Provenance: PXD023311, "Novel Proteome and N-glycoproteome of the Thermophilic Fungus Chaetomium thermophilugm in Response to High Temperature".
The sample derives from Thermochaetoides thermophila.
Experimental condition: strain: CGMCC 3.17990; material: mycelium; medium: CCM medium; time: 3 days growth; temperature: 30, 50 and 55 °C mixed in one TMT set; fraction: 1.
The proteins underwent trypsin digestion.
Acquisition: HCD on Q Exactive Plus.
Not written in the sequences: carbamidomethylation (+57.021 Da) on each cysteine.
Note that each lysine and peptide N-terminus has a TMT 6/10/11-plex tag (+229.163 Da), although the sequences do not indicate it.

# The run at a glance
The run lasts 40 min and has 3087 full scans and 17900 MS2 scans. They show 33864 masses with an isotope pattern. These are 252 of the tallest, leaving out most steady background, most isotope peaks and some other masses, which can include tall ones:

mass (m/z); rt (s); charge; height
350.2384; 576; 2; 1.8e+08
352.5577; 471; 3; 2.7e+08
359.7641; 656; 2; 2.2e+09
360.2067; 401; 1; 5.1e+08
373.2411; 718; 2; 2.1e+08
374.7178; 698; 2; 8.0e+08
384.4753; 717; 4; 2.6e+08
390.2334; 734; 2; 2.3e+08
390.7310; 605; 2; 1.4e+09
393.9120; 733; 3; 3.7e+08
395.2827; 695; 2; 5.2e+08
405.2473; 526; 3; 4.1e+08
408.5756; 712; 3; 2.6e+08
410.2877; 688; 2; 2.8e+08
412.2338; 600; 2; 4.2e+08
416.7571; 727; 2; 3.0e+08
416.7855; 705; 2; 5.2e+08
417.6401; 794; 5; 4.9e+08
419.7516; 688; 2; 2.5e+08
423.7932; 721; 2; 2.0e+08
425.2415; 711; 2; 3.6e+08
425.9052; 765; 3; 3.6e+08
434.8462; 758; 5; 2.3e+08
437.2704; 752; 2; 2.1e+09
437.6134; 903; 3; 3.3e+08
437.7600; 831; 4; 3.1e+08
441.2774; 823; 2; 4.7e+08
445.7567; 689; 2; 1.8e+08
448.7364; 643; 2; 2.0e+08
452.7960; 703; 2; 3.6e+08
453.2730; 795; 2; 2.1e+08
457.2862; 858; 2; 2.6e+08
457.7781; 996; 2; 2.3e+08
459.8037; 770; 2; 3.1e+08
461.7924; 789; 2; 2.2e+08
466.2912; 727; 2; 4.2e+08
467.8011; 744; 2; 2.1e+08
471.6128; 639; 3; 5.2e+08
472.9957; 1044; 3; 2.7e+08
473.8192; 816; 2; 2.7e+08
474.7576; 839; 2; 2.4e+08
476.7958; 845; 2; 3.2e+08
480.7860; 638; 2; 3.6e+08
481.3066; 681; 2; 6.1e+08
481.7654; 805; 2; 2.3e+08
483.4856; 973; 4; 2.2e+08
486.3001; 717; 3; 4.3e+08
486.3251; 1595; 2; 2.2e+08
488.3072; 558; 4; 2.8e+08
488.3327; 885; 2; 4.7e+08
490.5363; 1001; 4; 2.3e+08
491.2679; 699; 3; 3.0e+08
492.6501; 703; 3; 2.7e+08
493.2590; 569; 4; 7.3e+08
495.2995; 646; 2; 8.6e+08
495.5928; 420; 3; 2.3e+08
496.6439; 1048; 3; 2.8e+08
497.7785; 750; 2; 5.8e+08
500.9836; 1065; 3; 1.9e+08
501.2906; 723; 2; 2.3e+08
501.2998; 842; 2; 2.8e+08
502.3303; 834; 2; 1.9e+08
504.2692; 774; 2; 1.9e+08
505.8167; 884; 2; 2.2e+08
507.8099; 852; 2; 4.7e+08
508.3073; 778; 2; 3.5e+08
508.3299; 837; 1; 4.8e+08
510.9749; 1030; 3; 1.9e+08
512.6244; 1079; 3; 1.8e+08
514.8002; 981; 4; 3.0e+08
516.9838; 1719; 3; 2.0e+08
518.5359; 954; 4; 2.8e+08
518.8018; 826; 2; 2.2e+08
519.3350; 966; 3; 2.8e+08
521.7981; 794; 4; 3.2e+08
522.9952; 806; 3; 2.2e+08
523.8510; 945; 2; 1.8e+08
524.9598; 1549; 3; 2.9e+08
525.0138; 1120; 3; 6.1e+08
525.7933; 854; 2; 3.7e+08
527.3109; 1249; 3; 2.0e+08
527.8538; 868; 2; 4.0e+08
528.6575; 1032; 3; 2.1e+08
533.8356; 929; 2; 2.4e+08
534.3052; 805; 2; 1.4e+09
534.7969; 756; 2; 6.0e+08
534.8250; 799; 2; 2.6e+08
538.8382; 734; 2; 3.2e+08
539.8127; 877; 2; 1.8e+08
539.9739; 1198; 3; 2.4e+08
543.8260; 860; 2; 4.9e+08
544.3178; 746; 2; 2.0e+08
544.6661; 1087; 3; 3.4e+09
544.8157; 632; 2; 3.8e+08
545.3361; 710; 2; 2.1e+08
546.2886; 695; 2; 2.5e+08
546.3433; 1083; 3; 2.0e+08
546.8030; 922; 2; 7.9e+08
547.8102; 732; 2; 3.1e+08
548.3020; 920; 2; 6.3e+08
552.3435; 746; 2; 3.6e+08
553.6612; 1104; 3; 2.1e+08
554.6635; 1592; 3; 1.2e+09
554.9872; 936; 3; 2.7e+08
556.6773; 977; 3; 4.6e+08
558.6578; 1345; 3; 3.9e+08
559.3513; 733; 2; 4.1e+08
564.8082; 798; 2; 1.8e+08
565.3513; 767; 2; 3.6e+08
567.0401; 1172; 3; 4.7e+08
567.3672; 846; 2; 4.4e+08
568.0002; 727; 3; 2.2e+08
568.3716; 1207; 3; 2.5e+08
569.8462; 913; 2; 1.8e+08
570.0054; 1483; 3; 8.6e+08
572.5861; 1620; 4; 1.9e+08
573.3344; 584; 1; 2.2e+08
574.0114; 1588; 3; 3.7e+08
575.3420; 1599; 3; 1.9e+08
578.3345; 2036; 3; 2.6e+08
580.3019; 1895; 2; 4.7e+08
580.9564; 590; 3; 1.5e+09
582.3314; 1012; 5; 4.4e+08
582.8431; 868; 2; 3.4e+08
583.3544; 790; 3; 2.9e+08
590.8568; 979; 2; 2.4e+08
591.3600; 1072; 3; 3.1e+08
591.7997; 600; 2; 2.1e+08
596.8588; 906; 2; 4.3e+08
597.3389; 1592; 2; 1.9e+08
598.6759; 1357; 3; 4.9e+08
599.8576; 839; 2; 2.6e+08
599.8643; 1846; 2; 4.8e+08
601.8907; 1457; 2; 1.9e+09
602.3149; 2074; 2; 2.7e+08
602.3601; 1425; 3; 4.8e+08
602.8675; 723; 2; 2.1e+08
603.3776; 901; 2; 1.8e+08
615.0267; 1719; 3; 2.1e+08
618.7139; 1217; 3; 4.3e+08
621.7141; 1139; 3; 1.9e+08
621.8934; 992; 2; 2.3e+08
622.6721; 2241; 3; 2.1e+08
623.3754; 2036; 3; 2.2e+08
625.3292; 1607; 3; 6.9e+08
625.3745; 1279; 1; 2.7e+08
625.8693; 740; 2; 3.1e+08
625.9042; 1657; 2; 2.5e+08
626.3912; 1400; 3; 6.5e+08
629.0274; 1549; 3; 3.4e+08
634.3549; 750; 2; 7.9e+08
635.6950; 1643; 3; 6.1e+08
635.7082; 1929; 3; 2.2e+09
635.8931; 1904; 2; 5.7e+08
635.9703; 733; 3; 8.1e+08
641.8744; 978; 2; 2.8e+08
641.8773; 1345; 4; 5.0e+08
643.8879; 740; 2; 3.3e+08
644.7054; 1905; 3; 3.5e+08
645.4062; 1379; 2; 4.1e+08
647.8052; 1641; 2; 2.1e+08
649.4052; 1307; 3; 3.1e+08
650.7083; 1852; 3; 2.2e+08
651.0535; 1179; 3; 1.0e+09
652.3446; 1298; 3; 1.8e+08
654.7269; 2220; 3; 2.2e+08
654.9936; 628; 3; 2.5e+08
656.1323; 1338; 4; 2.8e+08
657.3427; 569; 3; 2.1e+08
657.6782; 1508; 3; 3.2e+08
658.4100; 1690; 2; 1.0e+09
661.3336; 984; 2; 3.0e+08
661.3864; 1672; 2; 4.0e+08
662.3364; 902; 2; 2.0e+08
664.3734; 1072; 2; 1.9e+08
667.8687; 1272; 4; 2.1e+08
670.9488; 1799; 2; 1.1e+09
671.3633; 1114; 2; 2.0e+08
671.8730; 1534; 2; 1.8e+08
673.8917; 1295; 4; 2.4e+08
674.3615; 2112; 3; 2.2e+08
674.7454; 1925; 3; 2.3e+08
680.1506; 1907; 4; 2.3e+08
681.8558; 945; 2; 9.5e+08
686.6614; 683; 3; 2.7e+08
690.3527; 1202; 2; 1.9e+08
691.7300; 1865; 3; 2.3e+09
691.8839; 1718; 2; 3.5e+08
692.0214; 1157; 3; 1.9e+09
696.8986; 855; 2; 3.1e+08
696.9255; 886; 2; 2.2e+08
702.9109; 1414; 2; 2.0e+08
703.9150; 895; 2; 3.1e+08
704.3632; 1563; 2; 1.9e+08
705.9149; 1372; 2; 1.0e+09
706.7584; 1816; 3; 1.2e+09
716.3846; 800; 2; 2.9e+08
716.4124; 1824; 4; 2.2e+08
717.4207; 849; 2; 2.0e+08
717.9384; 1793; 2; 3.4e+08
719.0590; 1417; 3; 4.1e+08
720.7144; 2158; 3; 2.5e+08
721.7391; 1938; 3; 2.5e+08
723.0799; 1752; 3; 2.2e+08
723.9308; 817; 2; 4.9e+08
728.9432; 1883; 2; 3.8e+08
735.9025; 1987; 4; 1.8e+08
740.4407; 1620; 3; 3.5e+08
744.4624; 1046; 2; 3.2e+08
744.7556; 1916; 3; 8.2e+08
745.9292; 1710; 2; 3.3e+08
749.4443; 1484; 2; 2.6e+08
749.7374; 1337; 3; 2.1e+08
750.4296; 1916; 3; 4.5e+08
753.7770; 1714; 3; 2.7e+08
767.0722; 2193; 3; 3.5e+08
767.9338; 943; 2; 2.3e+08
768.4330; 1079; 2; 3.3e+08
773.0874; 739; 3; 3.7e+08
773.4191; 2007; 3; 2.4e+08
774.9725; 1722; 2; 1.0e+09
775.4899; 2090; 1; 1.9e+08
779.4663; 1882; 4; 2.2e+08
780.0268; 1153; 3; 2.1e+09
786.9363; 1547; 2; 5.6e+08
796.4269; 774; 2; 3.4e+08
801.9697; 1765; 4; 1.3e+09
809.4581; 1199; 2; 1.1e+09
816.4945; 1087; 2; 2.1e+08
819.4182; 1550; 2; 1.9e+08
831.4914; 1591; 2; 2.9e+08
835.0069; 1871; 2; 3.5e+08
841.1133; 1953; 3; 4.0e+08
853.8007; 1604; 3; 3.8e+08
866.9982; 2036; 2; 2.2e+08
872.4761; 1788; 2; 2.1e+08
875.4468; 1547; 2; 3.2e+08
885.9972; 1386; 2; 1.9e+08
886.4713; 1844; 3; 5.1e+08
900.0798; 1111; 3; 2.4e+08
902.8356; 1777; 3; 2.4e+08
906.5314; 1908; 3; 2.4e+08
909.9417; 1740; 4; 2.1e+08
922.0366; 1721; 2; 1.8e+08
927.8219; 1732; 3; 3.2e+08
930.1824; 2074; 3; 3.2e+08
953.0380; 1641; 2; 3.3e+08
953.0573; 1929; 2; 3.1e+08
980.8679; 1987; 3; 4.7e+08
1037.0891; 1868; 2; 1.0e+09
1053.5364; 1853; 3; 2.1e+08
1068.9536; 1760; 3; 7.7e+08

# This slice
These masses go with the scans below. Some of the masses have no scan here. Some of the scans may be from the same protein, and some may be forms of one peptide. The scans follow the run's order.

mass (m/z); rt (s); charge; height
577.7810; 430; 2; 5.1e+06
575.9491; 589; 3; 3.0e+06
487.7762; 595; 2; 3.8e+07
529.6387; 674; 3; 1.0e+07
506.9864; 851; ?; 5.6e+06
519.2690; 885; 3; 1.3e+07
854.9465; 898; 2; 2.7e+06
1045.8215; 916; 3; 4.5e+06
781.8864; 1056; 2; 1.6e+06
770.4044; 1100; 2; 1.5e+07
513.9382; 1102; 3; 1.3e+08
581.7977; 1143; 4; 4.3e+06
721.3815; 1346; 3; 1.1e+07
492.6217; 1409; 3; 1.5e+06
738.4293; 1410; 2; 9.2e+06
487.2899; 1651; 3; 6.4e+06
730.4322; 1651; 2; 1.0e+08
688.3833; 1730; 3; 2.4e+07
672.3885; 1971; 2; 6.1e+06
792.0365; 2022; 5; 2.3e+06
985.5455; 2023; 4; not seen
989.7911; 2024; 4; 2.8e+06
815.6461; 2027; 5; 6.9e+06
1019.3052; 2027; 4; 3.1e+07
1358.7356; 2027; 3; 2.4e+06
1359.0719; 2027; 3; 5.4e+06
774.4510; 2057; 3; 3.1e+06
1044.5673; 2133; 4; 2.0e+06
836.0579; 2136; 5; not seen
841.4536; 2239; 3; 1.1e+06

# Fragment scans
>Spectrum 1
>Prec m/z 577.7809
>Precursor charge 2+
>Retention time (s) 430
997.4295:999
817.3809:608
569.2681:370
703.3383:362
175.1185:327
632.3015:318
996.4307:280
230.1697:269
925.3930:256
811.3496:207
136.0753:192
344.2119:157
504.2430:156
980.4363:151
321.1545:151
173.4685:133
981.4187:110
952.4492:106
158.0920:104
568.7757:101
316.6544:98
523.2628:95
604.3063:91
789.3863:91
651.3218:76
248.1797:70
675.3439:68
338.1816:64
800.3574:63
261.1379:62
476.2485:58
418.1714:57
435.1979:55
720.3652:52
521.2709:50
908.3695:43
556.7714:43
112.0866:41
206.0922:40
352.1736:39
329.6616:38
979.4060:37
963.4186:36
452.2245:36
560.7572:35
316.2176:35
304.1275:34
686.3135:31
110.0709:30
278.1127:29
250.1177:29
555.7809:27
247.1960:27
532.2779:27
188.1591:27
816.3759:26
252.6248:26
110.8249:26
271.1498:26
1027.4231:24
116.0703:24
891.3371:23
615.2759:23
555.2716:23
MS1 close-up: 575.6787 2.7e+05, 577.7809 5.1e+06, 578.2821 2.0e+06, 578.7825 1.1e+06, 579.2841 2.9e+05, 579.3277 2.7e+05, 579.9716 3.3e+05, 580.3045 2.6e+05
Identified fragments: 112.0866 imm. R-17, 136.0753 imm. Y, 158.0920 y1-17, 175.1185 y1, 230.1697 intact tag, 250.1177 NY-28 internal, 278.1127 NY internal, 316.2176 a1, 321.1545 y2-17, 338.1816 y2, 344.2119 b1, 435.1979 y3-17, 452.2245 y3, 476.2485 a2, 504.2430 b2, 523.2628 y4, 568.7757 precursor-18(2+), 569.2681 precursor-17(2+), 604.3063 a3, 615.2759 b3-17, 632.3015 b3, 651.3218 y5, 675.3439 a4, 686.3135 b4-17, 703.3383 b4, 789.3863 a5, 800.3574 b5-17, 811.3496 y6, 817.3809 b5, 952.4492 a6, 963.4186 b6-17, 980.4363 b6
ID: NCQANYR
Confidence: 0.99
Alternative assignments: -
Protein: Asparaginase-like protein (CTHT_0019190, G0S305, Chaetomium thermophilum)

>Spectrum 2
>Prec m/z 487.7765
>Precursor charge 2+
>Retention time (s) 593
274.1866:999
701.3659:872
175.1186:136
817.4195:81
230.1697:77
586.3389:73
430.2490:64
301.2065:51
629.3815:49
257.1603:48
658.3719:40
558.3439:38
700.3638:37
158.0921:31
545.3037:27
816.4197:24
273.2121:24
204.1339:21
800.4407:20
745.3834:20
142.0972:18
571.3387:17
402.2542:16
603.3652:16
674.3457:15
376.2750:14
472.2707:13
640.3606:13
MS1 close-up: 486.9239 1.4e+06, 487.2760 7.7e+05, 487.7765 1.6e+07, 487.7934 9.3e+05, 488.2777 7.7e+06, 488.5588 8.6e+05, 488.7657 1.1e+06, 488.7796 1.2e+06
Identified fragments: 158.0921 y1-17, 175.1186 y1, 230.1697 intact tag, 257.1603 y2-17, 273.2121 a1, 274.1866 y2, 301.2065 b1, 402.2542 a2, 430.2490 b2, 545.3037 y5, 558.3439 a4, 586.3389 b4, 674.3457 y6, 701.3659 b5, 800.4407 b6
ID: AEGVDVR
Confidence: 0.75
Alternative assignments: none of these 0.25
Protein: Glutamate pyruvate transaminase (CTHT_0044020, G0S8Z8, Chaetomium thermophilum), if the peptide is right

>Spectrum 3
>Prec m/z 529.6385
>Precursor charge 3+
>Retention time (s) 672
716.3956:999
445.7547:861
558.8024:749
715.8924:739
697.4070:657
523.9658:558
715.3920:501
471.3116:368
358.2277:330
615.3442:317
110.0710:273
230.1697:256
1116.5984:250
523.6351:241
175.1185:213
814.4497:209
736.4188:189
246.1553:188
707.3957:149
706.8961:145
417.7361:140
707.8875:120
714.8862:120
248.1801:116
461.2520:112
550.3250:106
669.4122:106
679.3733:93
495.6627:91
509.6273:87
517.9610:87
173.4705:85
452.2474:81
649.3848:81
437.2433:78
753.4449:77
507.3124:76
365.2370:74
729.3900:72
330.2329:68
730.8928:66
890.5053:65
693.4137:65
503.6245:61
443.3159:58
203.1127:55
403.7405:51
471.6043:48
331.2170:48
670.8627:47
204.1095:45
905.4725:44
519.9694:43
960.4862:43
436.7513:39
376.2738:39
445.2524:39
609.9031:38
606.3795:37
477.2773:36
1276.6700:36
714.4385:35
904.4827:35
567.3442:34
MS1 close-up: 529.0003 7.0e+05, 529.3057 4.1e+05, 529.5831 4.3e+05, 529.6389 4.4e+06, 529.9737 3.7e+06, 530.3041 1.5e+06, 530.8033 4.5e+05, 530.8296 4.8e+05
Identified fragments: none made
ID: none found

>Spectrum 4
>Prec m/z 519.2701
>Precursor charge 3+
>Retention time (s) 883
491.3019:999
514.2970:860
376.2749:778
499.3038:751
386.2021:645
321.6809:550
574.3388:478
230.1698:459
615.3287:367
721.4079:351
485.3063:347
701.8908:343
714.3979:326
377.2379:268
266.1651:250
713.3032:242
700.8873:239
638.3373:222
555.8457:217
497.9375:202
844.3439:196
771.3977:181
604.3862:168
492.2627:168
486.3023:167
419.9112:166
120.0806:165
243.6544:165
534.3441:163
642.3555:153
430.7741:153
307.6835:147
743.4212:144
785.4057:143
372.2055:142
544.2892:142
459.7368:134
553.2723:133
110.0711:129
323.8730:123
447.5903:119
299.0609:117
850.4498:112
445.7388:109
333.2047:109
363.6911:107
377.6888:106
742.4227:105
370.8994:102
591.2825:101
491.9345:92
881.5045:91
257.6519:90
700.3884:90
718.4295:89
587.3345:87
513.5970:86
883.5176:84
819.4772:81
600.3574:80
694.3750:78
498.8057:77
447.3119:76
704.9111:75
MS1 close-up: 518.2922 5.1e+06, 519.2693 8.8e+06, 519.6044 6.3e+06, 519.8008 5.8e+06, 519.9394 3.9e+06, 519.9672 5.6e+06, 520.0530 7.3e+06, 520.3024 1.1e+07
Identified fragments: 110.0711 imm. H, 120.0806 imm. F, 230.1698 intact tag, 257.6519 b2(2+), 321.6809 b3(2+), 376.2749 y1, 377.2379 b1, 377.6888 b4-17(2+), 386.2021 b4(2+), 459.7368 b5(2+), 486.3023 a2, 491.3019 y2, 497.9375 precursor-64(3+), 513.5970 precursor-17(3+), 514.2970 b2, 574.3388 y3-64, 638.3373 y3, 642.3555 b3, 721.4079 y4-64, 771.3977 b4, 785.4057 y4, 850.4498 y5-64
ID: FHQEFM[Oxidation]DK
Confidence: 0.99
Alternative assignments: -
Protein: Glutamate pyruvate transaminase (CTHT_0044020, G0S8Z8, Chaetomium thermophilum)

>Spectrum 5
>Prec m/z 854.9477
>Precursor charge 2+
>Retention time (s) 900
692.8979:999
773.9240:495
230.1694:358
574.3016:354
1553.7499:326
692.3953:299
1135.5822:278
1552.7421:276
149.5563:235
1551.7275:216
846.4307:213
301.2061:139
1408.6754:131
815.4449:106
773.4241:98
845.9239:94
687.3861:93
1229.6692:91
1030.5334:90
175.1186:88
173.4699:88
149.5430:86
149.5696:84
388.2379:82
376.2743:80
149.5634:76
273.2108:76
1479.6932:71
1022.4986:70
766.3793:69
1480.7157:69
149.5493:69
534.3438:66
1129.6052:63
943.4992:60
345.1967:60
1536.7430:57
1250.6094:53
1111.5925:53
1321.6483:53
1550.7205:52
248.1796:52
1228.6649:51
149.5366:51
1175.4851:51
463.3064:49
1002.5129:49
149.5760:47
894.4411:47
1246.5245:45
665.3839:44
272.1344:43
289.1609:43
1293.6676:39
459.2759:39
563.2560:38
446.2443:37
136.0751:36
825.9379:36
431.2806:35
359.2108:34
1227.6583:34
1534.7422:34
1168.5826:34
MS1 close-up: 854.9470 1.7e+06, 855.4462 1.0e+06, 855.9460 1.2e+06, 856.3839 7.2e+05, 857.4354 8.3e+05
Identified fragments: 136.0751 imm. Y, 175.1186 y1, 230.1694 intact tag, 272.1344 y2-17, 273.2108 a1, 289.1609 y2, 301.2061 b1, 388.2379 b2, 431.2806 a3, 459.2759 b3, 563.2560 y4-17, 574.3016 b4, 687.3861 b5, 766.3793 y6, 815.4449 b6, 846.4307 precursor-17(2+), 894.4411 y7, 943.4992 b7, 1022.4986 y8, 1030.5334 b8, 1111.5925 b9-18, 1129.6052 b9, 1135.5822 y9, 1250.6094 y10, 1321.6483 y11, 1408.6754 y12
ID: ASADLQQSVYQNR
Confidence: 0.90
Alternative assignments: -
Protein: Exocyst complex component EXO84 (CTHT_0034630, G0S6E5, Chaetomium thermophilum)

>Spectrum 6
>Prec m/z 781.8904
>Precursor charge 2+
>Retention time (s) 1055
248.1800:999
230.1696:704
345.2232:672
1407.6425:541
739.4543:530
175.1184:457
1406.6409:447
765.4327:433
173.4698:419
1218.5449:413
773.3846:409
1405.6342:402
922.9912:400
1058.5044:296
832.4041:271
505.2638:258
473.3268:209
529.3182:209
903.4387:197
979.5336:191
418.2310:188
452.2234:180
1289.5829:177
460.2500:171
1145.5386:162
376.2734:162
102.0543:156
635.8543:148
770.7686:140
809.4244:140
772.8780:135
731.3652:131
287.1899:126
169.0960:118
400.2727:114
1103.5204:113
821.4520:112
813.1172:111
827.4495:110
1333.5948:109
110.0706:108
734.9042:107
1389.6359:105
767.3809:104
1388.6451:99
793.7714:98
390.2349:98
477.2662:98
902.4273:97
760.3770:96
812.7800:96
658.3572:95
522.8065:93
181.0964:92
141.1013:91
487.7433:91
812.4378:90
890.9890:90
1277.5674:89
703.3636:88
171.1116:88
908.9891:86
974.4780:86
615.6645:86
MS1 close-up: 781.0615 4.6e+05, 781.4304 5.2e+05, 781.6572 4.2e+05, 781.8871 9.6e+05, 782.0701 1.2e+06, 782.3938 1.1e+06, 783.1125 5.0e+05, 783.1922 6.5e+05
Identified fragments: 102.0543 imm. E, 175.1184 y1, 230.1696 intact tag, 287.1899 b1, 345.2232 y3, 390.2349 a2, 418.2310 b2, 460.2500 y4, 477.2662 a3, 505.2638 b3, 703.3636 b5, 731.3652 y7, 772.8780 precursor-18(2+), 832.4041 b6, 903.4387 b7, 974.4780 b8, 1058.5044 y10, 1103.5204 b9, 1145.5386 y11, 1218.5449 b10, 1289.5829 b11, 1388.6451 b12
ID: GMSPTEAAEDAVR
Confidence: 0.90
Alternative assignments: -
Protein: Asparaginase-like protein (CTHT_0019190, G0S305, Chaetomium thermophilum)

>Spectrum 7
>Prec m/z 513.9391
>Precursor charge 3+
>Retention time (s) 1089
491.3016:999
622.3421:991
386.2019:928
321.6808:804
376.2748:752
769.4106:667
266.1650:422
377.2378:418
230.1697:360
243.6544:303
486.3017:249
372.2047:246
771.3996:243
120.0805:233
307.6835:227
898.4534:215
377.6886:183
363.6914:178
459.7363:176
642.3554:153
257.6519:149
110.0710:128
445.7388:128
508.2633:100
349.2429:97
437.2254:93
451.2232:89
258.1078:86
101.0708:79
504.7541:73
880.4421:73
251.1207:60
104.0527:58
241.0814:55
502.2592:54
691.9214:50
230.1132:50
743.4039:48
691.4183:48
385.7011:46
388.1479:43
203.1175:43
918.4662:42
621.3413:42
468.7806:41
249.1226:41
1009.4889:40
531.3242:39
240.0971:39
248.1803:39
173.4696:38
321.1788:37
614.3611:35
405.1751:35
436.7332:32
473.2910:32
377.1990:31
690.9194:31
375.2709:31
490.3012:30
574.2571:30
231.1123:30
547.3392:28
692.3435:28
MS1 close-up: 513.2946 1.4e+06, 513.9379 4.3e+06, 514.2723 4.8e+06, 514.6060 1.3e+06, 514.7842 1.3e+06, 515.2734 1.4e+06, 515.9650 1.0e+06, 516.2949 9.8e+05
Relative to scan 4, the neutral mass is about 15.99 Da lighter. Shared peaks include scan 4's b2(2+), b3, b3(2+), b4, b4(2+), b5(2+), y1 and y2. Moved by the same mass: scan 4's y3 to 622.3421, y4 to 769.4106.
Identified fragments: 101.0708 imm. Q, 104.0527 imm. M, 110.0710 imm. H, 120.0805 imm. F, 230.1132 QE-28 internal, 230.1697 intact tag, 240.0971 QE-18 internal, 257.6519 b2(2+), 258.1078 QE internal, 321.6808 b3(2+), 349.2429 a1, 376.2748 y1, 377.1990 b4-18(2+), 377.2378 b1, 377.6886 b4-17(2+), 386.2019 b4(2+), 405.1751 QEF internal, 451.2232 b5-17(2+), 459.7363 b5(2+), 473.2910 y2-18, 486.3017 a2, 491.3016 y2, 504.7541 y6-18(2+), 508.2633 precursor-17(3+), 574.2571 b7-17(2+), 614.3611 a3, 622.3421 y3, 642.3554 b3, 743.4039 a4, 769.4106 y4, 771.3996 b4, 880.4421 y5-18, 898.4534 y5, 918.4662 b5, 1009.4889 y6-17
ID: FHQEFMDK
Confidence: 0.99
Alternative assignments: -
Protein: Glutamate pyruvate transaminase (CTHT_0044020, G0S8Z8, Chaetomium thermophilum)

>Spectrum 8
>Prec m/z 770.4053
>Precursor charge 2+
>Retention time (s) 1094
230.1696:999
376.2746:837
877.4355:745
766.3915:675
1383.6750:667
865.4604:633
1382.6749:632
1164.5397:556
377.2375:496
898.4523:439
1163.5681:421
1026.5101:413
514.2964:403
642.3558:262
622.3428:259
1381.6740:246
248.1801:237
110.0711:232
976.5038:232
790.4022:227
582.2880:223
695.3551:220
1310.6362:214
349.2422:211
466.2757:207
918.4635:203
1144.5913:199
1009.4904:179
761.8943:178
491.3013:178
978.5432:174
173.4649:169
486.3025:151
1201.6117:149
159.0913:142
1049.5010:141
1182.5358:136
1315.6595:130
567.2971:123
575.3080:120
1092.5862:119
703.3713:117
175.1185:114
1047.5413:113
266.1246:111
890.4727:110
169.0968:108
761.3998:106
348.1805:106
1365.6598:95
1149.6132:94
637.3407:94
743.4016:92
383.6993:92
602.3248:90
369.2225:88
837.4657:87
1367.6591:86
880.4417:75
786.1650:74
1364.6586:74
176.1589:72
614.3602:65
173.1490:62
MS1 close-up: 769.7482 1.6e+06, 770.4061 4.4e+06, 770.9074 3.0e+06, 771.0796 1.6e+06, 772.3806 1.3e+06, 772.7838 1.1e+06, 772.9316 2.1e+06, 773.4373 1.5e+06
The same neutral mass as scan 7, at another charge and at about the same time. The peaks in common include scan 7's b1, b3, b5, y1, y2, y3 and y5.
Identified fragments: 110.0711 imm. H, 230.1696 intact tag, 349.2422 a1, 376.2746 y1, 377.2375 b1, 486.3025 a2, 491.3013 y2, 514.2964 b2, 582.2880 y7(2+), 614.3602 a3, 622.3428 y3, 642.3558 b3, 761.3998 precursor-18(2+), 761.8943 precursor-17(2+), 880.4417 y5-18, 890.4727 a5, 898.4523 y5, 918.4635 b5, 1009.4904 y6-17, 1026.5101 y6, 1049.5010 b6, 1163.5681 y7, 1164.5397 b7
ID: FHQEFMDK
Confidence: 0.99
Alternative assignments: -
Protein: Glutamate pyruvate transaminase (CTHT_0044020, G0S8Z8, Chaetomium thermophilum)

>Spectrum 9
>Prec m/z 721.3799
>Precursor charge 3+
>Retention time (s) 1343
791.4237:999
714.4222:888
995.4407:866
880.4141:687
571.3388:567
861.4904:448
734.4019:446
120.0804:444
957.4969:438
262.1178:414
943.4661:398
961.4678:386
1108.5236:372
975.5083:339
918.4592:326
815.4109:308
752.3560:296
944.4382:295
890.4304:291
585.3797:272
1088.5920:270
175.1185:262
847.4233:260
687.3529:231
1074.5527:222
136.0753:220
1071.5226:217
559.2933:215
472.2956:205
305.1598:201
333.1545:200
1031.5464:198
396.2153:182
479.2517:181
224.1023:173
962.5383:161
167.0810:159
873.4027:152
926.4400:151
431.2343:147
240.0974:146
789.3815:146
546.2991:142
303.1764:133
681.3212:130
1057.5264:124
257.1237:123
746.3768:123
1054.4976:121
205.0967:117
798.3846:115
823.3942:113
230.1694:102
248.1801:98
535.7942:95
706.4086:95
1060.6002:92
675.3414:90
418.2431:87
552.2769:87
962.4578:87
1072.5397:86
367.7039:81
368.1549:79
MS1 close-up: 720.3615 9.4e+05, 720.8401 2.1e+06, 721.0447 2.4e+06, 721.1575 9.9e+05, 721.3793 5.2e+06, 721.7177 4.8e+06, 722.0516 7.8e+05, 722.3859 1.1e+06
Identified fragments: 120.0804 imm. F, 175.1185 y1, 230.1694 intact tag, 303.1764 y2, 431.2343 y3, 472.2956 b2, 559.2933 y4, 585.3797 b3, 687.3529 y5, 714.4222 b4, 798.3846 y6-17, 815.4109 y6, 861.4904 b5, 926.4400 y7-17, 943.4661 y7, 962.5383 b6, 1054.4976 y8-17, 1071.5226 y8
ID: EILEFTQQQQQQQQR selected as M+1
Confidence: 0.99
Alternative assignments: -
Protein: SANT domain-containing protein (CTHT_0015680, G0S219, Chaetomium thermophilum)

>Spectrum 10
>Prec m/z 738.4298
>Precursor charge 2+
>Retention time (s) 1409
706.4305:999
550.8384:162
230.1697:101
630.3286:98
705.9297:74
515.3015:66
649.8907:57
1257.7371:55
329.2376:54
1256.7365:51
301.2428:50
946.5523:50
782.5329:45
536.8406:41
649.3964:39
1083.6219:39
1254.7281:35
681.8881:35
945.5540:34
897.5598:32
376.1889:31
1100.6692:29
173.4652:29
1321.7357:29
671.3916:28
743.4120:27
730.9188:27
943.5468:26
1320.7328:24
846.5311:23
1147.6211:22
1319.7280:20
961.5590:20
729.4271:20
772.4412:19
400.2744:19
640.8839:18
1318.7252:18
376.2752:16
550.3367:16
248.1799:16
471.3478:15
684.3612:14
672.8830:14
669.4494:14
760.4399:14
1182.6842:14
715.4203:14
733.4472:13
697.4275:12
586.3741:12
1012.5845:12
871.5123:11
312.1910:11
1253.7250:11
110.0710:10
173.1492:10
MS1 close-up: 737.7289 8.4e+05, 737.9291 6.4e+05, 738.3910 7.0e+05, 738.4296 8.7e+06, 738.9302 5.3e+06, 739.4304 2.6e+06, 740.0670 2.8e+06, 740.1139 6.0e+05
Identified fragments: 230.1697 intact tag, 301.2428 a1, 312.1910 y3-64, 329.2376 b1, 376.1889 y3, 400.2744 b2, 515.3015 b3, 550.8384 b6(2+), 586.3741 DLK internal, 630.3286 b4, 669.4494 y4-64, 672.8830 b8(2+), 706.4305 precursor-64(2+), 715.4203 a5, 729.4271 precursor-18(2+), 733.4472 y4, 743.4120 b5, 782.5329 y5-64, 846.5311 y5, 897.5598 y6-64, 943.5468 y6-18, 961.5590 y6, 1012.5845 y7-64, 1083.6219 y8-64, 1100.6692 b6, 1147.6211 y8
ID: VADDLKPM[Oxidation]L
Confidence: 0.99
Alternative assignments: -
Protein: Succinyl-CoA:3-ketoacid-coenzyme A transferase (CTHT_0017510, G0S2K1, Chaetomium thermophilum)

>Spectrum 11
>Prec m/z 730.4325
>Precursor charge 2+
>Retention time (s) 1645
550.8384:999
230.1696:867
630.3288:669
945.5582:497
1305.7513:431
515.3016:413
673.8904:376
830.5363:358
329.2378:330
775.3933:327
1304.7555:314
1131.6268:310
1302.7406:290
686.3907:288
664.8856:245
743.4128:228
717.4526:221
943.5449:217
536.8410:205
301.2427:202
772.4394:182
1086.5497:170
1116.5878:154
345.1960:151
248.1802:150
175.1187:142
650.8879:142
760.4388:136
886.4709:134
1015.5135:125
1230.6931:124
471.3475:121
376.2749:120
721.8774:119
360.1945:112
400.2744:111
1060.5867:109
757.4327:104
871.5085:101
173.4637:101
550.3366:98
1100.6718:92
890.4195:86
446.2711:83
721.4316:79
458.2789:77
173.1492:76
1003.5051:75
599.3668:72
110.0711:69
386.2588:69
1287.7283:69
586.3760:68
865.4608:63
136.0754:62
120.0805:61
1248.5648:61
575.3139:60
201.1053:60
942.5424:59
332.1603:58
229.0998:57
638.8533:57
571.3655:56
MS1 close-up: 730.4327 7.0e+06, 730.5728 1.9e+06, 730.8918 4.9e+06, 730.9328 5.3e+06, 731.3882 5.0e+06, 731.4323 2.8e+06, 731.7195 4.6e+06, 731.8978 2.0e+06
Against scan 10, this peptide measures about 15.99 Da lighter. Shared peaks include that scan's b1, b2, b3, b4, b5, b6 and b6(2+). Moved by the same mass, divided by the ion's charge: scan 10's b8(2+) to 664.8856, y3 to 360.1945, y4 to 717.4526, y5 to 830.5363, y6 to 945.5582.
Identified fragments: 201.1053 PM-28 internal, 229.0998 PM internal, 230.1696 intact tag, 301.2427 a1, 329.2378 b1, 360.1945 y3, 400.2744 b2, 471.3475 LK internal, 515.3016 b3, 550.8384 b6(2+), 586.3760 DLK internal, 599.3668 b7(2+), 630.3288 b4, 664.8856 b8(2+), 717.4526 y4, 721.4316 precursor-18(2+), 743.4128 b5, 830.5363 y5, 945.5582 y6, 1060.5867 y7, 1100.6718 b6, 1131.6268 y8
ID: VADDLKPML
Confidence: 0.99
Alternative assignments: -
Protein: Succinyl-CoA:3-ketoacid-coenzyme A transferase (CTHT_0017510, G0S2K1, Chaetomium thermophilum)

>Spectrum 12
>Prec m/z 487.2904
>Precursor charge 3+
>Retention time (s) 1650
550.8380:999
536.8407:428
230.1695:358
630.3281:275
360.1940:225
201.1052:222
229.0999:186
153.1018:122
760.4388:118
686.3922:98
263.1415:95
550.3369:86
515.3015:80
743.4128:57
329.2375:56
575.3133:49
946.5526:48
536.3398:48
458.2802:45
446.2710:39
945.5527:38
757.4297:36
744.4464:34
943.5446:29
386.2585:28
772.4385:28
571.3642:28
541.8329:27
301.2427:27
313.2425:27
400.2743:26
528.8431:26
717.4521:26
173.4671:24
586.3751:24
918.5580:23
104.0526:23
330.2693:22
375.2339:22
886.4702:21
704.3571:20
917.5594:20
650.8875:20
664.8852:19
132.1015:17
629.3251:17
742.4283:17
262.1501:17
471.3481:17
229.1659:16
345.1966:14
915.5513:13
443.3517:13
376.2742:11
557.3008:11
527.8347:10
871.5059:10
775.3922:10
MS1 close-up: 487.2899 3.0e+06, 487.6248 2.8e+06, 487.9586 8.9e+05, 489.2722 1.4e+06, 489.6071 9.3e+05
The same neutral mass as scan 11, at another charge and at about the same time. Recurring here: that scan's b3, b4, b5, b6(2+), b8(2+), y3, y4 and y6.
Identified fragments: 104.0526 imm. M, 132.1015 y1, 201.1052 PM-28 internal, 229.0999 PM internal, 230.1695 intact tag, 263.1415 y2, 301.2427 a1, 329.2375 b1, 360.1940 y3, 400.2743 b2, 443.3517 LK-28 internal, 471.3481 LK internal, 515.3015 b3, 541.8329 b6-18(2+), 550.8380 b6(2+), 586.3751 DLK internal, 630.3281 b4, 664.8852 b8(2+), 717.4521 y4, 743.4128 b5, 945.5527 y6
ID: VADDLKPML
Confidence: 0.99
Alternative assignments: -
Protein: Succinyl-CoA:3-ketoacid-coenzyme A transferase (CTHT_0017510, G0S2K1, Chaetomium thermophilum)

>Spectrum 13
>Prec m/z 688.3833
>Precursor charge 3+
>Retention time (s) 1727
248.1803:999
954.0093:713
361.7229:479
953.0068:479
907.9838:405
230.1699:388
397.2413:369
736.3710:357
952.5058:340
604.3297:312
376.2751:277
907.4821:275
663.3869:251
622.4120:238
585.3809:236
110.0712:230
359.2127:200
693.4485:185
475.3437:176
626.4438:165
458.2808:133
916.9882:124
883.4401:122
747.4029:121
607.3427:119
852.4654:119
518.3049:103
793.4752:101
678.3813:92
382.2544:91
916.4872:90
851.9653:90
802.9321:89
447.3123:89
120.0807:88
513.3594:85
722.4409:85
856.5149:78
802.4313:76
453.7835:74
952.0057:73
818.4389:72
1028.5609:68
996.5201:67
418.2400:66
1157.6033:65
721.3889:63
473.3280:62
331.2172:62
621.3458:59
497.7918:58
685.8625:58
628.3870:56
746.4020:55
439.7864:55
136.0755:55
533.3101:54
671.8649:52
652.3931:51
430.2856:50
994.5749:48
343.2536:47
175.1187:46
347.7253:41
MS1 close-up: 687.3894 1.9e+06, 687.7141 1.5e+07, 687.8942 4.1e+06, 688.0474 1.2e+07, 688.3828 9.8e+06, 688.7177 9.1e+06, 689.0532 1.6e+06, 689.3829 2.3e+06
Identified fragments: 110.0712 imm. H, 120.0807 imm. F, 136.0755 imm. Y, 230.1699 intact tag, 343.2536 b1, 361.7229 b4(2+), 376.2751 y1, 397.2413 b5(2+), 453.7835 b6(2+), 475.3437 y2, 518.3049 b7(2+), 585.3809 b3, 604.3297 b9(2+), 622.4120 y3, 685.8625 b10(2+), 693.4485 y4, 722.4409 b4, 793.4752 b5, 856.5149 y5, 1028.5609 y7, 1157.6033 y8
ID: LLEHAIEGDYAFVK
Confidence: 0.90
Alternative assignments: -
Protein: Succinyl-CoA:3-ketoacid-coenzyme A transferase (CTHT_0017510, G0S2K1, Chaetomium thermophilum)

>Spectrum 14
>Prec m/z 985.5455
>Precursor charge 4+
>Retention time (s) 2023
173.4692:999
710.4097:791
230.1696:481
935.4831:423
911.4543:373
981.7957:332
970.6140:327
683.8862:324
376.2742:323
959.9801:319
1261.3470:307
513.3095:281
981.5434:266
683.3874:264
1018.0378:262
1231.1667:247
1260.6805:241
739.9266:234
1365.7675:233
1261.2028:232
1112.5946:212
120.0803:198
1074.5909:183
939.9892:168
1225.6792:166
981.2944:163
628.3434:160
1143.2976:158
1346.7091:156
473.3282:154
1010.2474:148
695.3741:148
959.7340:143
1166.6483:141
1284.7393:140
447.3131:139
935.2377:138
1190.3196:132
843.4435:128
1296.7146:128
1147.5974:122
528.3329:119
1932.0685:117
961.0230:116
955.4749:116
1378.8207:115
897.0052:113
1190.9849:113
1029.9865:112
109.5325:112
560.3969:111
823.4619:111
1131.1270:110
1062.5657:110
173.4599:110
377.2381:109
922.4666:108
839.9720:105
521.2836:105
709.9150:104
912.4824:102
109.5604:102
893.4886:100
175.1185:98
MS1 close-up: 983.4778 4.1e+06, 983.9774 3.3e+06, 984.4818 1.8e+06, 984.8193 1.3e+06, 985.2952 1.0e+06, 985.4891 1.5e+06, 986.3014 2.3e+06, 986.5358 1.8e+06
Identified fragments: 120.0803 imm. F, 175.1185 y1, 230.1696 intact tag, 377.2381 b1, 513.3095 y5, 628.3434 y6, 683.3874 y11(2+), 683.8862 y11(2+)+i, 710.4097 b8(2+), 739.9266 y12(2+), 823.4619 b10(2+), 839.9720 y14(2+), 897.0052 b11(2+), 911.4543 y9, 961.0230 b12(2+), 981.2944 precursor-17(4+), 981.5434 precursor-17(4+)+i, 981.7957 precursor-17(4+)+2i, 1010.2474 b20(3+), 1018.0378 b13(2+), 1062.5657 b7, 1074.5909 b14(2+), 1131.1270 b15(2+), 1166.6483 b16(2+), 1190.3196 b26(3+), 1231.1667 b17(2+), 1260.6805 y21(2+), 1365.7675 y11
ID: FANNWSLKPEFQNLLAELPKPADDAAVPR
Confidence: 0.99
Alternative assignments: -
Protein: Transcription initiation factor IIF subunit beta (CTHT_0003460, G0RZM2, Chaetomium thermophilum)

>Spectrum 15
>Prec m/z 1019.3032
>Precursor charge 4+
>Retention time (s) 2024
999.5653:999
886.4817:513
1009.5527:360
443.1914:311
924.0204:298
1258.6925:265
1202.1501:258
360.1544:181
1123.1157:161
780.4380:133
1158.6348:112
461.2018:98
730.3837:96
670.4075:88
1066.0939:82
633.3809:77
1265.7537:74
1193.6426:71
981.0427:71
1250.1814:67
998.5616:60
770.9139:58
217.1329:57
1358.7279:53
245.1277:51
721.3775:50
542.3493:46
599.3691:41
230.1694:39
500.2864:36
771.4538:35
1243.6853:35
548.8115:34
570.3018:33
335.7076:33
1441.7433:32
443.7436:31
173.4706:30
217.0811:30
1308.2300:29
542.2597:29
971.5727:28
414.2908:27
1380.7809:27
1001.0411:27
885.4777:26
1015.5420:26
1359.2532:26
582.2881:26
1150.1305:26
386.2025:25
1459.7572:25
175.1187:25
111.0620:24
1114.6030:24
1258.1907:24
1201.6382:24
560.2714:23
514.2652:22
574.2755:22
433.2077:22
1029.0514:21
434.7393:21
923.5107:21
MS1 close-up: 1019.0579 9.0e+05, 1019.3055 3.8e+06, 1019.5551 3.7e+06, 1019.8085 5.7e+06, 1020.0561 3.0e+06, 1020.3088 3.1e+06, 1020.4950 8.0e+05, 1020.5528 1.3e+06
Identified fragments: 175.1187 y1, 217.0811 TD internal, 217.1329 PF-28 internal, 230.1694 intact tag, 245.1277 PF internal, 360.1544 PFD internal, 386.2025 ISAN internal, 414.2908 b2, 461.2018 PFDT internal, 542.3493 b3, 560.2714 PFDTV internal, 570.3018 y4, 582.2881 PQQLD internal, 599.3691 b4, 633.3809 y8(2+), 670.4075 b5, 771.4538 b6, 780.4380 y6, 886.4817 b7, 924.0204 y13(2+), 971.5727 a8, 981.0427 y14(2+), 999.5653 b8, 1001.0411 y15-17(2+), 1009.5527 y15(2+), 1066.0939 y16(2+), 1114.6030 y17-17(2+), 1123.1157 y17(2+), 1150.1305 y18-17(2+), 1158.6348 y18(2+), 1193.6426 y19-17(2+), 1202.1501 y19(2+), 1243.6853 b10, 1250.1814 y20-17(2+), 1258.6925 y20(2+), 1265.7537 y8, 1308.2300 y21(2+), 1380.7809 y9, 1441.7433 b12-18, 1459.7572 b12
ID: LAQGATDLPFDTVISANIGNPQQLDQKPITFFR
Confidence: 0.99
Alternative assignments: -
Protein: Glutamate pyruvate transaminase (CTHT_0044020, G0S8Z8, Chaetomium thermophilum)

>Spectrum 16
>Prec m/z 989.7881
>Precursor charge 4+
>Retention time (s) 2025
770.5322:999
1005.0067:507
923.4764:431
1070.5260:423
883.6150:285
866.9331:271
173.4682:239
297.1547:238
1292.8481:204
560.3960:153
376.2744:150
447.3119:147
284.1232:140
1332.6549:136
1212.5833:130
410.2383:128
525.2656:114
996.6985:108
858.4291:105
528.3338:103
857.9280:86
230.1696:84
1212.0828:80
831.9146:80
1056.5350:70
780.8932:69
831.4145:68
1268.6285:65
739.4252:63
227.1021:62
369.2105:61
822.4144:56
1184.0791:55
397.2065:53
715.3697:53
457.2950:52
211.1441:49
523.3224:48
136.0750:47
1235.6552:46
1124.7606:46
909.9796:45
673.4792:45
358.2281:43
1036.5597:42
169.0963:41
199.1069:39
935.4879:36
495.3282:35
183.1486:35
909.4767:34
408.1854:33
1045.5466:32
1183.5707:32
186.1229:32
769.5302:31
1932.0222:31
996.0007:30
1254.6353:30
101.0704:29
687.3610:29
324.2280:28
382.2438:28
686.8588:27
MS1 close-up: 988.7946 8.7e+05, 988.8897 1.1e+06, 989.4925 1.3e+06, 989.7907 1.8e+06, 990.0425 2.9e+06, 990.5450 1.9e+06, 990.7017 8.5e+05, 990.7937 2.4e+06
Identified fragments: 101.0704 imm. Q, 136.0750 imm. Y, 169.0963 AP internal, 183.1486 LP-28 internal, 199.1069 PE-28 internal, 211.1441 LP internal, 227.1021 PE internal, 230.1696 intact tag, 284.1232 PEG internal, 297.1547 QPA internal, 324.2280 ILP internal, 358.2281 b1, 376.2744 y1, 397.2065 PEGI internal, 410.2383 IQPA internal, 447.3119 y2, 457.2950 b2, 523.3224 PAQIL internal, 525.2656 PEGIQ internal, 528.3338 b3, 560.3960 y3, 673.4792 y4, 686.8588 b11(2+), 687.3610 b11(2+)+i, 715.3697 b12(2+), 739.4252 b5, 770.5322 y5, 780.8932 b13(2+), 822.4144 b14-18(2+), 831.4145 b14(2+), 831.9146 b14(2+)+i, 857.9280 b15-18(2+), 858.4291 b15-18(2+)+i, 866.9331 b15(2+), 883.6150 y6, 923.4764 b16(2+), 996.0007 b17-18(2+), 996.6985 y7, 1005.0067 b17(2+), 1036.5597 b8, 1070.5260 b18(2+), 1124.7606 y8, 1183.5707 b20(2+), 1184.0791 b20(2+)+i, 1212.0828 b21(2+), 1212.5833 b21(2+)+i, 1235.6552 b10, 1268.6285 b22(2+), 1292.8481 y10, 1332.6549 b23(2+)
ID: QVAPNPAEQAHGMTAIYMPEGIQPAQILPILAK
Confidence: 0.99
Alternative assignments: -
Protein: alanine--glyoxylate transaminase (CTHT_0002380, G0RZB6, Chaetomium thermophilum)

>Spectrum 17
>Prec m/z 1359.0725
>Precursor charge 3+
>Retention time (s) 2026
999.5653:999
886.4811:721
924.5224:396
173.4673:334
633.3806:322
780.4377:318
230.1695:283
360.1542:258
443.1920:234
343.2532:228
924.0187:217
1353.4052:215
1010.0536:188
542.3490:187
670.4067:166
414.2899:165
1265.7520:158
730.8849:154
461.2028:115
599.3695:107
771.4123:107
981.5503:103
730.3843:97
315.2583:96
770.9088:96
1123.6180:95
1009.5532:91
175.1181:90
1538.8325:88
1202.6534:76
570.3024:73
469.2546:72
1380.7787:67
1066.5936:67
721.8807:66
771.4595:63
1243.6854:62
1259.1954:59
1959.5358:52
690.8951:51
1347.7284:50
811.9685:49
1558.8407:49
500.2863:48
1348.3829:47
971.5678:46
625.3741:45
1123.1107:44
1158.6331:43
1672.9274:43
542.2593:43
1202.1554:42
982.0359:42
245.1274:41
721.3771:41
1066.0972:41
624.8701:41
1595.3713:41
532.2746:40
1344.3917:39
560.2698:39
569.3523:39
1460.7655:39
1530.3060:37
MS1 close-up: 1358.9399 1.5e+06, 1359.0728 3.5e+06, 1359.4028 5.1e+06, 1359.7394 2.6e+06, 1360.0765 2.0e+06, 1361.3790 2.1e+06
Identified fragments: 175.1181 y1, 230.1695 intact tag, 245.1274 PF internal, 315.2583 a1, 343.2532 b1, 360.1542 PFD internal, 414.2899 b2, 461.2028 PFDT internal, 469.2546 y3, 542.3490 b3, 560.2698 PFDTV internal, 569.3523 y7(2+), 570.3024 y4, 599.3695 b4, 624.8701 y8-17(2+), 625.3741 y8-17(2+)+i, 633.3806 y8(2+), 670.4067 b5, 690.8951 y9(2+), 771.4595 b6, 780.4377 y6, 886.4811 b7, 924.0187 y13(2+), 924.5224 y13(2+)+i, 971.5678 a8, 981.5503 b8-18, 999.5653 b8, 1009.5532 y15(2+), 1010.0536 y15(2+)+i, 1066.0972 y16(2+), 1066.5936 y16(2+)+i, 1123.1107 y17(2+), 1123.6180 y17(2+)+i, 1158.6331 y18(2+), 1202.1554 y19(2+), 1202.6534 y19(2+)+i, 1243.6854 b10, 1265.7520 y8, 1380.7787 y9, 1558.8407 b13
ID: LAQGATDLPFDTVISANIGNPQQLDQKPITFFR selected as M+1
Confidence: 0.85
Alternative assignments: none of these 0.15
Protein: Glutamate pyruvate transaminase (CTHT_0044020, G0S8Z8, Chaetomium thermophilum)

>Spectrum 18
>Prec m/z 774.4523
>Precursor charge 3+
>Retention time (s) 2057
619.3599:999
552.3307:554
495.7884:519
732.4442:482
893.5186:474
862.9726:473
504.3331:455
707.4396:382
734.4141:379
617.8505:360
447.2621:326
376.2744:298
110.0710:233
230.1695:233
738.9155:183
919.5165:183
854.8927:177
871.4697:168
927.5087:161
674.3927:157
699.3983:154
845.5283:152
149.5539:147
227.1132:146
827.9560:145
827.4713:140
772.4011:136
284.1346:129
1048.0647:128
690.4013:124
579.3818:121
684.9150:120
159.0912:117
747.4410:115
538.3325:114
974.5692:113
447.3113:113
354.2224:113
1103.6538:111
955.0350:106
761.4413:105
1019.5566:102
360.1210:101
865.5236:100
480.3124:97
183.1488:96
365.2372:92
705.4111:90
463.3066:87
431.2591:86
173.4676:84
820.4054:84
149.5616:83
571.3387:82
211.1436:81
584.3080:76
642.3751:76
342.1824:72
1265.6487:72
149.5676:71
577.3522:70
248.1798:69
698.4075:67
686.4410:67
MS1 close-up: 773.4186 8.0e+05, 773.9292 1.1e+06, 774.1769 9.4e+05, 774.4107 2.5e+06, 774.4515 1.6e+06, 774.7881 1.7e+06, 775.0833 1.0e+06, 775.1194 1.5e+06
Identified fragments: 110.0710 imm. H, 159.0912 imm. W, 183.1488 PI-28 internal, 211.1436 PI internal, 230.1695 intact tag, 342.1824 PIM internal, 354.2224 b4(2+), 376.2744 y1, 447.2621 b5(2+), 447.3113 y2, 480.3124 b2, 495.7884 b6(2+), 504.3331 y3, 552.3307 b7(2+), 579.3818 b3, 584.3080 PIMLE internal, 617.8505 b8(2+), 619.3599 y4, 674.3927 b9(2+), 707.4396 b4, 732.4442 y5, 738.9155 b10(2+), 845.5283 y6, 865.5236 a5, 893.5186 b5, 974.5692 y7, 1103.6538 b7
ID: LHVQWPIMLELIN[Deamidated]GAK
Confidence: 0.99
Alternative assignments: -
Protein: Putative ubiquitin fusion degradation protein (CTHT_0006190, G0RYC4, Chaetomium thermophilum)

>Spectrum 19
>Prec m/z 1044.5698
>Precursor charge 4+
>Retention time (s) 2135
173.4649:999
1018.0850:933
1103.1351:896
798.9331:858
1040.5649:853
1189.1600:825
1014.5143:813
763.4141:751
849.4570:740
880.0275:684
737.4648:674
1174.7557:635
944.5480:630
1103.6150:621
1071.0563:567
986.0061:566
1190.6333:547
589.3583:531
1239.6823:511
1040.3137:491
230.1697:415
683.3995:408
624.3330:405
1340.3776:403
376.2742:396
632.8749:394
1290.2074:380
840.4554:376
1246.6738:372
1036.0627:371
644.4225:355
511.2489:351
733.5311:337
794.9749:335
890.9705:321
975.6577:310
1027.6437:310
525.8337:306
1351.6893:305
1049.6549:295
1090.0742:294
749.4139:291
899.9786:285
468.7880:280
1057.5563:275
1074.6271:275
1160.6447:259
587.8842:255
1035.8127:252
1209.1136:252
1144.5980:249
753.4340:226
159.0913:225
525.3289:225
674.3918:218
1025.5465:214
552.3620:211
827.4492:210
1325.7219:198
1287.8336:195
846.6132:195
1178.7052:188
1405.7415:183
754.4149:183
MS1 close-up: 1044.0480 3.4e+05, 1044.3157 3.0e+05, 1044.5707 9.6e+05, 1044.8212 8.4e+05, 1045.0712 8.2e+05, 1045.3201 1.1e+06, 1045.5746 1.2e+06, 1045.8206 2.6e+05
Identified fragments: 159.0913 imm. W, 230.1697 intact tag, 376.2742 y1, 468.7880 b3(2+), 525.3289 b4(2+), 552.3620 y5(2+), 587.8842 y6(2+), 589.3583 b5(2+), 632.8749 b6(2+), 644.4225 y7(2+), 674.3918 b7-18(2+), 683.3995 b7(2+), 733.5311 y2, 737.4648 y8(2+), 754.4149 b8-18(2+), 763.4141 b8(2+), 794.9749 y9(2+), 798.9331 b9(2+), 840.4554 b10-18(2+), 846.6132 y3, 849.4570 b10(2+), 880.0275 y11(2+), 890.9705 b11-18(2+), 899.9786 b11(2+), 944.5480 y12(2+), 975.6577 y4, 986.0061 b13(2+), 1014.5143 b14(2+), 1018.0850 y13(2+), 1040.3137 precursor-17(4+), 1040.5649 precursor-17(4+)+i, 1049.6549 b4, 1071.0563 b15(2+), 1074.6271 y14(2+), 1103.1351 y15(2+), 1144.5980 b16(2+), 1160.6447 y16(2+), 1174.7557 y6, 1189.1600 y17(2+), 1209.1136 b17(2+), 1239.6823 y18(2+), 1287.8336 y7, 1290.2074 y19(2+), 1325.7219 y20(2+), 1351.6893 b20(2+), 1405.7415 y21(2+)
ID: KWYIQSTCATTGDGLFEGLDWLAQEIKK
Confidence: 0.99
Alternative assignments: -
Protein: ADP-ribosylation factor (CTHT_0058060, G0SCQ5, Chaetomium thermophilum)

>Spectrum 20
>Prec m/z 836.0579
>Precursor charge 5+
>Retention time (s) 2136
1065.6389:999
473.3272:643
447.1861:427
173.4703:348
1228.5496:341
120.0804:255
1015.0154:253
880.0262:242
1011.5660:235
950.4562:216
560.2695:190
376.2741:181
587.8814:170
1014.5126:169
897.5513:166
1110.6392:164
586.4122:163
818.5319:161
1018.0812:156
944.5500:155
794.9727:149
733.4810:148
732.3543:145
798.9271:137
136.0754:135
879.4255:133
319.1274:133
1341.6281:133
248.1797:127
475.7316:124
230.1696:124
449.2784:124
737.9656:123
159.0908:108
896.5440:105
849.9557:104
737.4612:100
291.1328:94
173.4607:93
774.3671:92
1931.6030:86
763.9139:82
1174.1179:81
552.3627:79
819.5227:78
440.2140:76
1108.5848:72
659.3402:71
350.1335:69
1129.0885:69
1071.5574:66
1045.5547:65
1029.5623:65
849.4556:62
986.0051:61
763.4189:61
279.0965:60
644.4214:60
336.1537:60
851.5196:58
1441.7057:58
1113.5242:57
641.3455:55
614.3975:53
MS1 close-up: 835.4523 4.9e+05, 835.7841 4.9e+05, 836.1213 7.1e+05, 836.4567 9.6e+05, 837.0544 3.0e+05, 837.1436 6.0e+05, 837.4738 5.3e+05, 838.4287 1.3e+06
Identified fragments: 120.0804 imm. F, 136.0754 imm. Y, 159.0908 imm. W, 230.1696 intact tag, 376.2741 y1, 552.3627 y5(2+), 587.8814 y6(2+), 644.4214 y7(2+), 737.4612 y8(2+), 737.9656 y8(2+)+i, 763.4189 b8(2+), 763.9139 b8(2+)+i, 794.9727 y9(2+), 798.9271 b9(2+), 849.4556 b10(2+), 849.9557 b10(2+)+i, 851.5196 y10(2+), 880.0262 y11(2+), 944.5500 y12(2+), 986.0051 b13(2+), 1014.5126 b14(2+), 1015.0154 b14(2+)+i, 1018.0812 y13(2+)
ID: KWYIQSTCATTGDGLFEGLDWLAQEIKK selected as M+1
Confidence: 0.99
Alternative assignments: -
Protein: ADP-ribosylation factor (CTHT_0058060, G0SCQ5, Chaetomium thermophilum)

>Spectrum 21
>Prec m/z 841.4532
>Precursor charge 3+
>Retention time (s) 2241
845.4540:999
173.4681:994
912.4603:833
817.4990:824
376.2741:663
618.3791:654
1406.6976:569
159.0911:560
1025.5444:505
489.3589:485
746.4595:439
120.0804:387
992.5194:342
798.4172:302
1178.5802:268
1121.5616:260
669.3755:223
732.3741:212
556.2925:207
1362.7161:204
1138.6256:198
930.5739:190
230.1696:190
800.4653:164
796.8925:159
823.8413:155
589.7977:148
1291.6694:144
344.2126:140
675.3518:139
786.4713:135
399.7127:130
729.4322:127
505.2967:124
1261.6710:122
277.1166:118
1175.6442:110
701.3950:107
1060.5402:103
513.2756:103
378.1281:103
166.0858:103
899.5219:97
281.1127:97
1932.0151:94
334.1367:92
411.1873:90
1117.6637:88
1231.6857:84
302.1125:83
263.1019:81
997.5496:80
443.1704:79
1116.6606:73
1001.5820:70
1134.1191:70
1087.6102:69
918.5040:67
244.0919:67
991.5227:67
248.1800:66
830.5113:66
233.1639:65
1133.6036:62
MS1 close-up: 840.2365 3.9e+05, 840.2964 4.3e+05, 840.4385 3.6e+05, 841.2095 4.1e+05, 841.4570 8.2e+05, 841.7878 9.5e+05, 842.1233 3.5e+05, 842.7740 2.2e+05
Identified fragments: 120.0804 imm. F, 159.0911 imm. W, 230.1696 intact tag, 277.1166 FE internal, 302.1125 DW internal, 334.1367 FEG internal, 376.2741 y1, 489.3589 y2, 675.3518 b5, 701.3950 y10(2+), 729.4322 y4-17, 732.3741 b6, 746.4595 y4, 800.4653 y5-17, 817.4990 y5, 845.4540 b7, 930.5739 y6, 992.5194 b8, 1116.6606 y7, 1117.6637 y7+i, 1121.5616 b9, 1178.5802 b10, 1231.6857 y8, 1261.6710 precursor(2+), 1291.6694 b11, 1406.6976 b12
ID: ATTGDGLFEGLDWLAQEIK
Confidence: 0.99
Alternative assignments: -
Protein: ADP-ribosylation factor (CTHT_0058060, G0SCQ5, Chaetomium thermophilum)

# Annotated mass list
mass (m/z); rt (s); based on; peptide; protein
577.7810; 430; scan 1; NCQANYR; Asparaginase-like protein (G0S305)
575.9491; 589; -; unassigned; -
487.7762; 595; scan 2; AEGVDVR (uncertain); Glutamate pyruvate transaminase (G0S8Z8), if the peptide is right
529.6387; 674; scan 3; unassigned; -
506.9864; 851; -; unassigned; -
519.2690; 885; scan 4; FHQEFM[Oxidation]DK; Glutamate pyruvate transaminase (G0S8Z8)
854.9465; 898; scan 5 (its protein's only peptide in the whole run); ASADLQQSVYQNR; Exocyst complex component EXO84 (G0S6E5) (rests on one peptide)
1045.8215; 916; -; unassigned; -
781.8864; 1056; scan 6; GMSPTEAAEDAVR; Asparaginase-like protein (G0S305)
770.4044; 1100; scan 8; FHQEFMDK; Glutamate pyruvate transaminase (G0S8Z8)
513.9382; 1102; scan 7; FHQEFMDK; Glutamate pyruvate transaminase (G0S8Z8)
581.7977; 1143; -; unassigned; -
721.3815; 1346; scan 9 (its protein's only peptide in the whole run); EILEFTQQQQQQQQR selected as M+1; SANT domain-containing protein (G0S219) (rests on one peptide)
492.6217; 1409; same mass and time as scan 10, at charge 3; VADDLKPM[Oxidation]L; Succinyl-CoA:3-ketoacid-coenzyme A transferase (G0S2K1)
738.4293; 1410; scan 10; VADDLKPM[Oxidation]L; Succinyl-CoA:3-ketoacid-coenzyme A transferase (G0S2K1)
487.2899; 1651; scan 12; VADDLKPML; Succinyl-CoA:3-ketoacid-coenzyme A transferase (G0S2K1)
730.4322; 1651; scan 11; VADDLKPML; Succinyl-CoA:3-ketoacid-coenzyme A transferase (G0S2K1)
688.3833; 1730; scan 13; LLEHAIEGDYAFVK; Succinyl-CoA:3-ketoacid-coenzyme A transferase (G0S2K1)
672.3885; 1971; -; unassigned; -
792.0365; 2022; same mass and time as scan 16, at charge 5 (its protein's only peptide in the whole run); QVAPNPAEQAHGMTAIYMPEGIQPAQILPILAK; alanine--glyoxylate transaminase (G0RZB6) (rests on one peptide)
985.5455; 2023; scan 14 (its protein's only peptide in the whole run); FANNWSLKPEFQNLLAELPKPADDAAVPR; Transcription initiation factor IIF subunit beta (G0RZM2) (rests on one peptide)
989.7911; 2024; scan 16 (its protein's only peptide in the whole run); QVAPNPAEQAHGMTAIYMPEGIQPAQILPILAK; alanine--glyoxylate transaminase (G0RZB6) (rests on one peptide)
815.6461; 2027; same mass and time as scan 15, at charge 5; LAQGATDLPFDTVISANIGNPQQLDQKPITFFR; Glutamate pyruvate transaminase (G0S8Z8)
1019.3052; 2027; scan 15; LAQGATDLPFDTVISANIGNPQQLDQKPITFFR; Glutamate pyruvate transaminase (G0S8Z8)
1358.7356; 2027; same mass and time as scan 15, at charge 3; LAQGATDLPFDTVISANIGNPQQLDQKPITFFR; Glutamate pyruvate transaminase (G0S8Z8)
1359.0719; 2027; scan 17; LAQGATDLPFDTVISANIGNPQQLDQKPITFFR selected as M+1; Glutamate pyruvate transaminase (G0S8Z8)
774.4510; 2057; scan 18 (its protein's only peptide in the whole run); LHVQWPIMLELIN[Deamidated]GAK; Putative ubiquitin fusion degradation protein (G0RYC4) (rests on one peptide)
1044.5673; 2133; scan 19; KWYIQSTCATTGDGLFEGLDWLAQEIKK; ADP-ribosylation factor (G0SCQ5)
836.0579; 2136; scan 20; KWYIQSTCATTGDGLFEGLDWLAQEIKK selected as M+1; ADP-ribosylation factor (G0SCQ5)
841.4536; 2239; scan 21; ATTGDGLFEGLDWLAQEIK; ADP-ribosylation factor (G0SCQ5)

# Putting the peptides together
- Scans 1 and 6: 2 peptides of Asparaginase-like protein (CTHT_0019190, G0S305, Chaetomium thermophilum). These scans cover residues 165-171 and 283-295 of its 352 residues.
- Scans 4, 7, 8, 15 and 17: 2 peptides of Glutamate pyruvate transaminase (CTHT_0044020, G0S8Z8, Chaetomium thermophilum). These scans cover residues 42-74 and 478-485 of its 488 residues. Scan 2 may belong here too.
- Scans 10, 11, 12 and 13: 2 peptides of Succinyl-CoA:3-ketoacid-coenzyme A transferase (CTHT_0017510, G0S2K1, Chaetomium thermophilum). These scans cover residues 198-211 and 515-523 of its 523 residues.
- Scans 19, 20 and 21: 2 peptides of ADP-ribosylation factor (CTHT_0058060, G0SCQ5, Chaetomium thermophilum). These scans cover residues 155-182 of its 185 residues.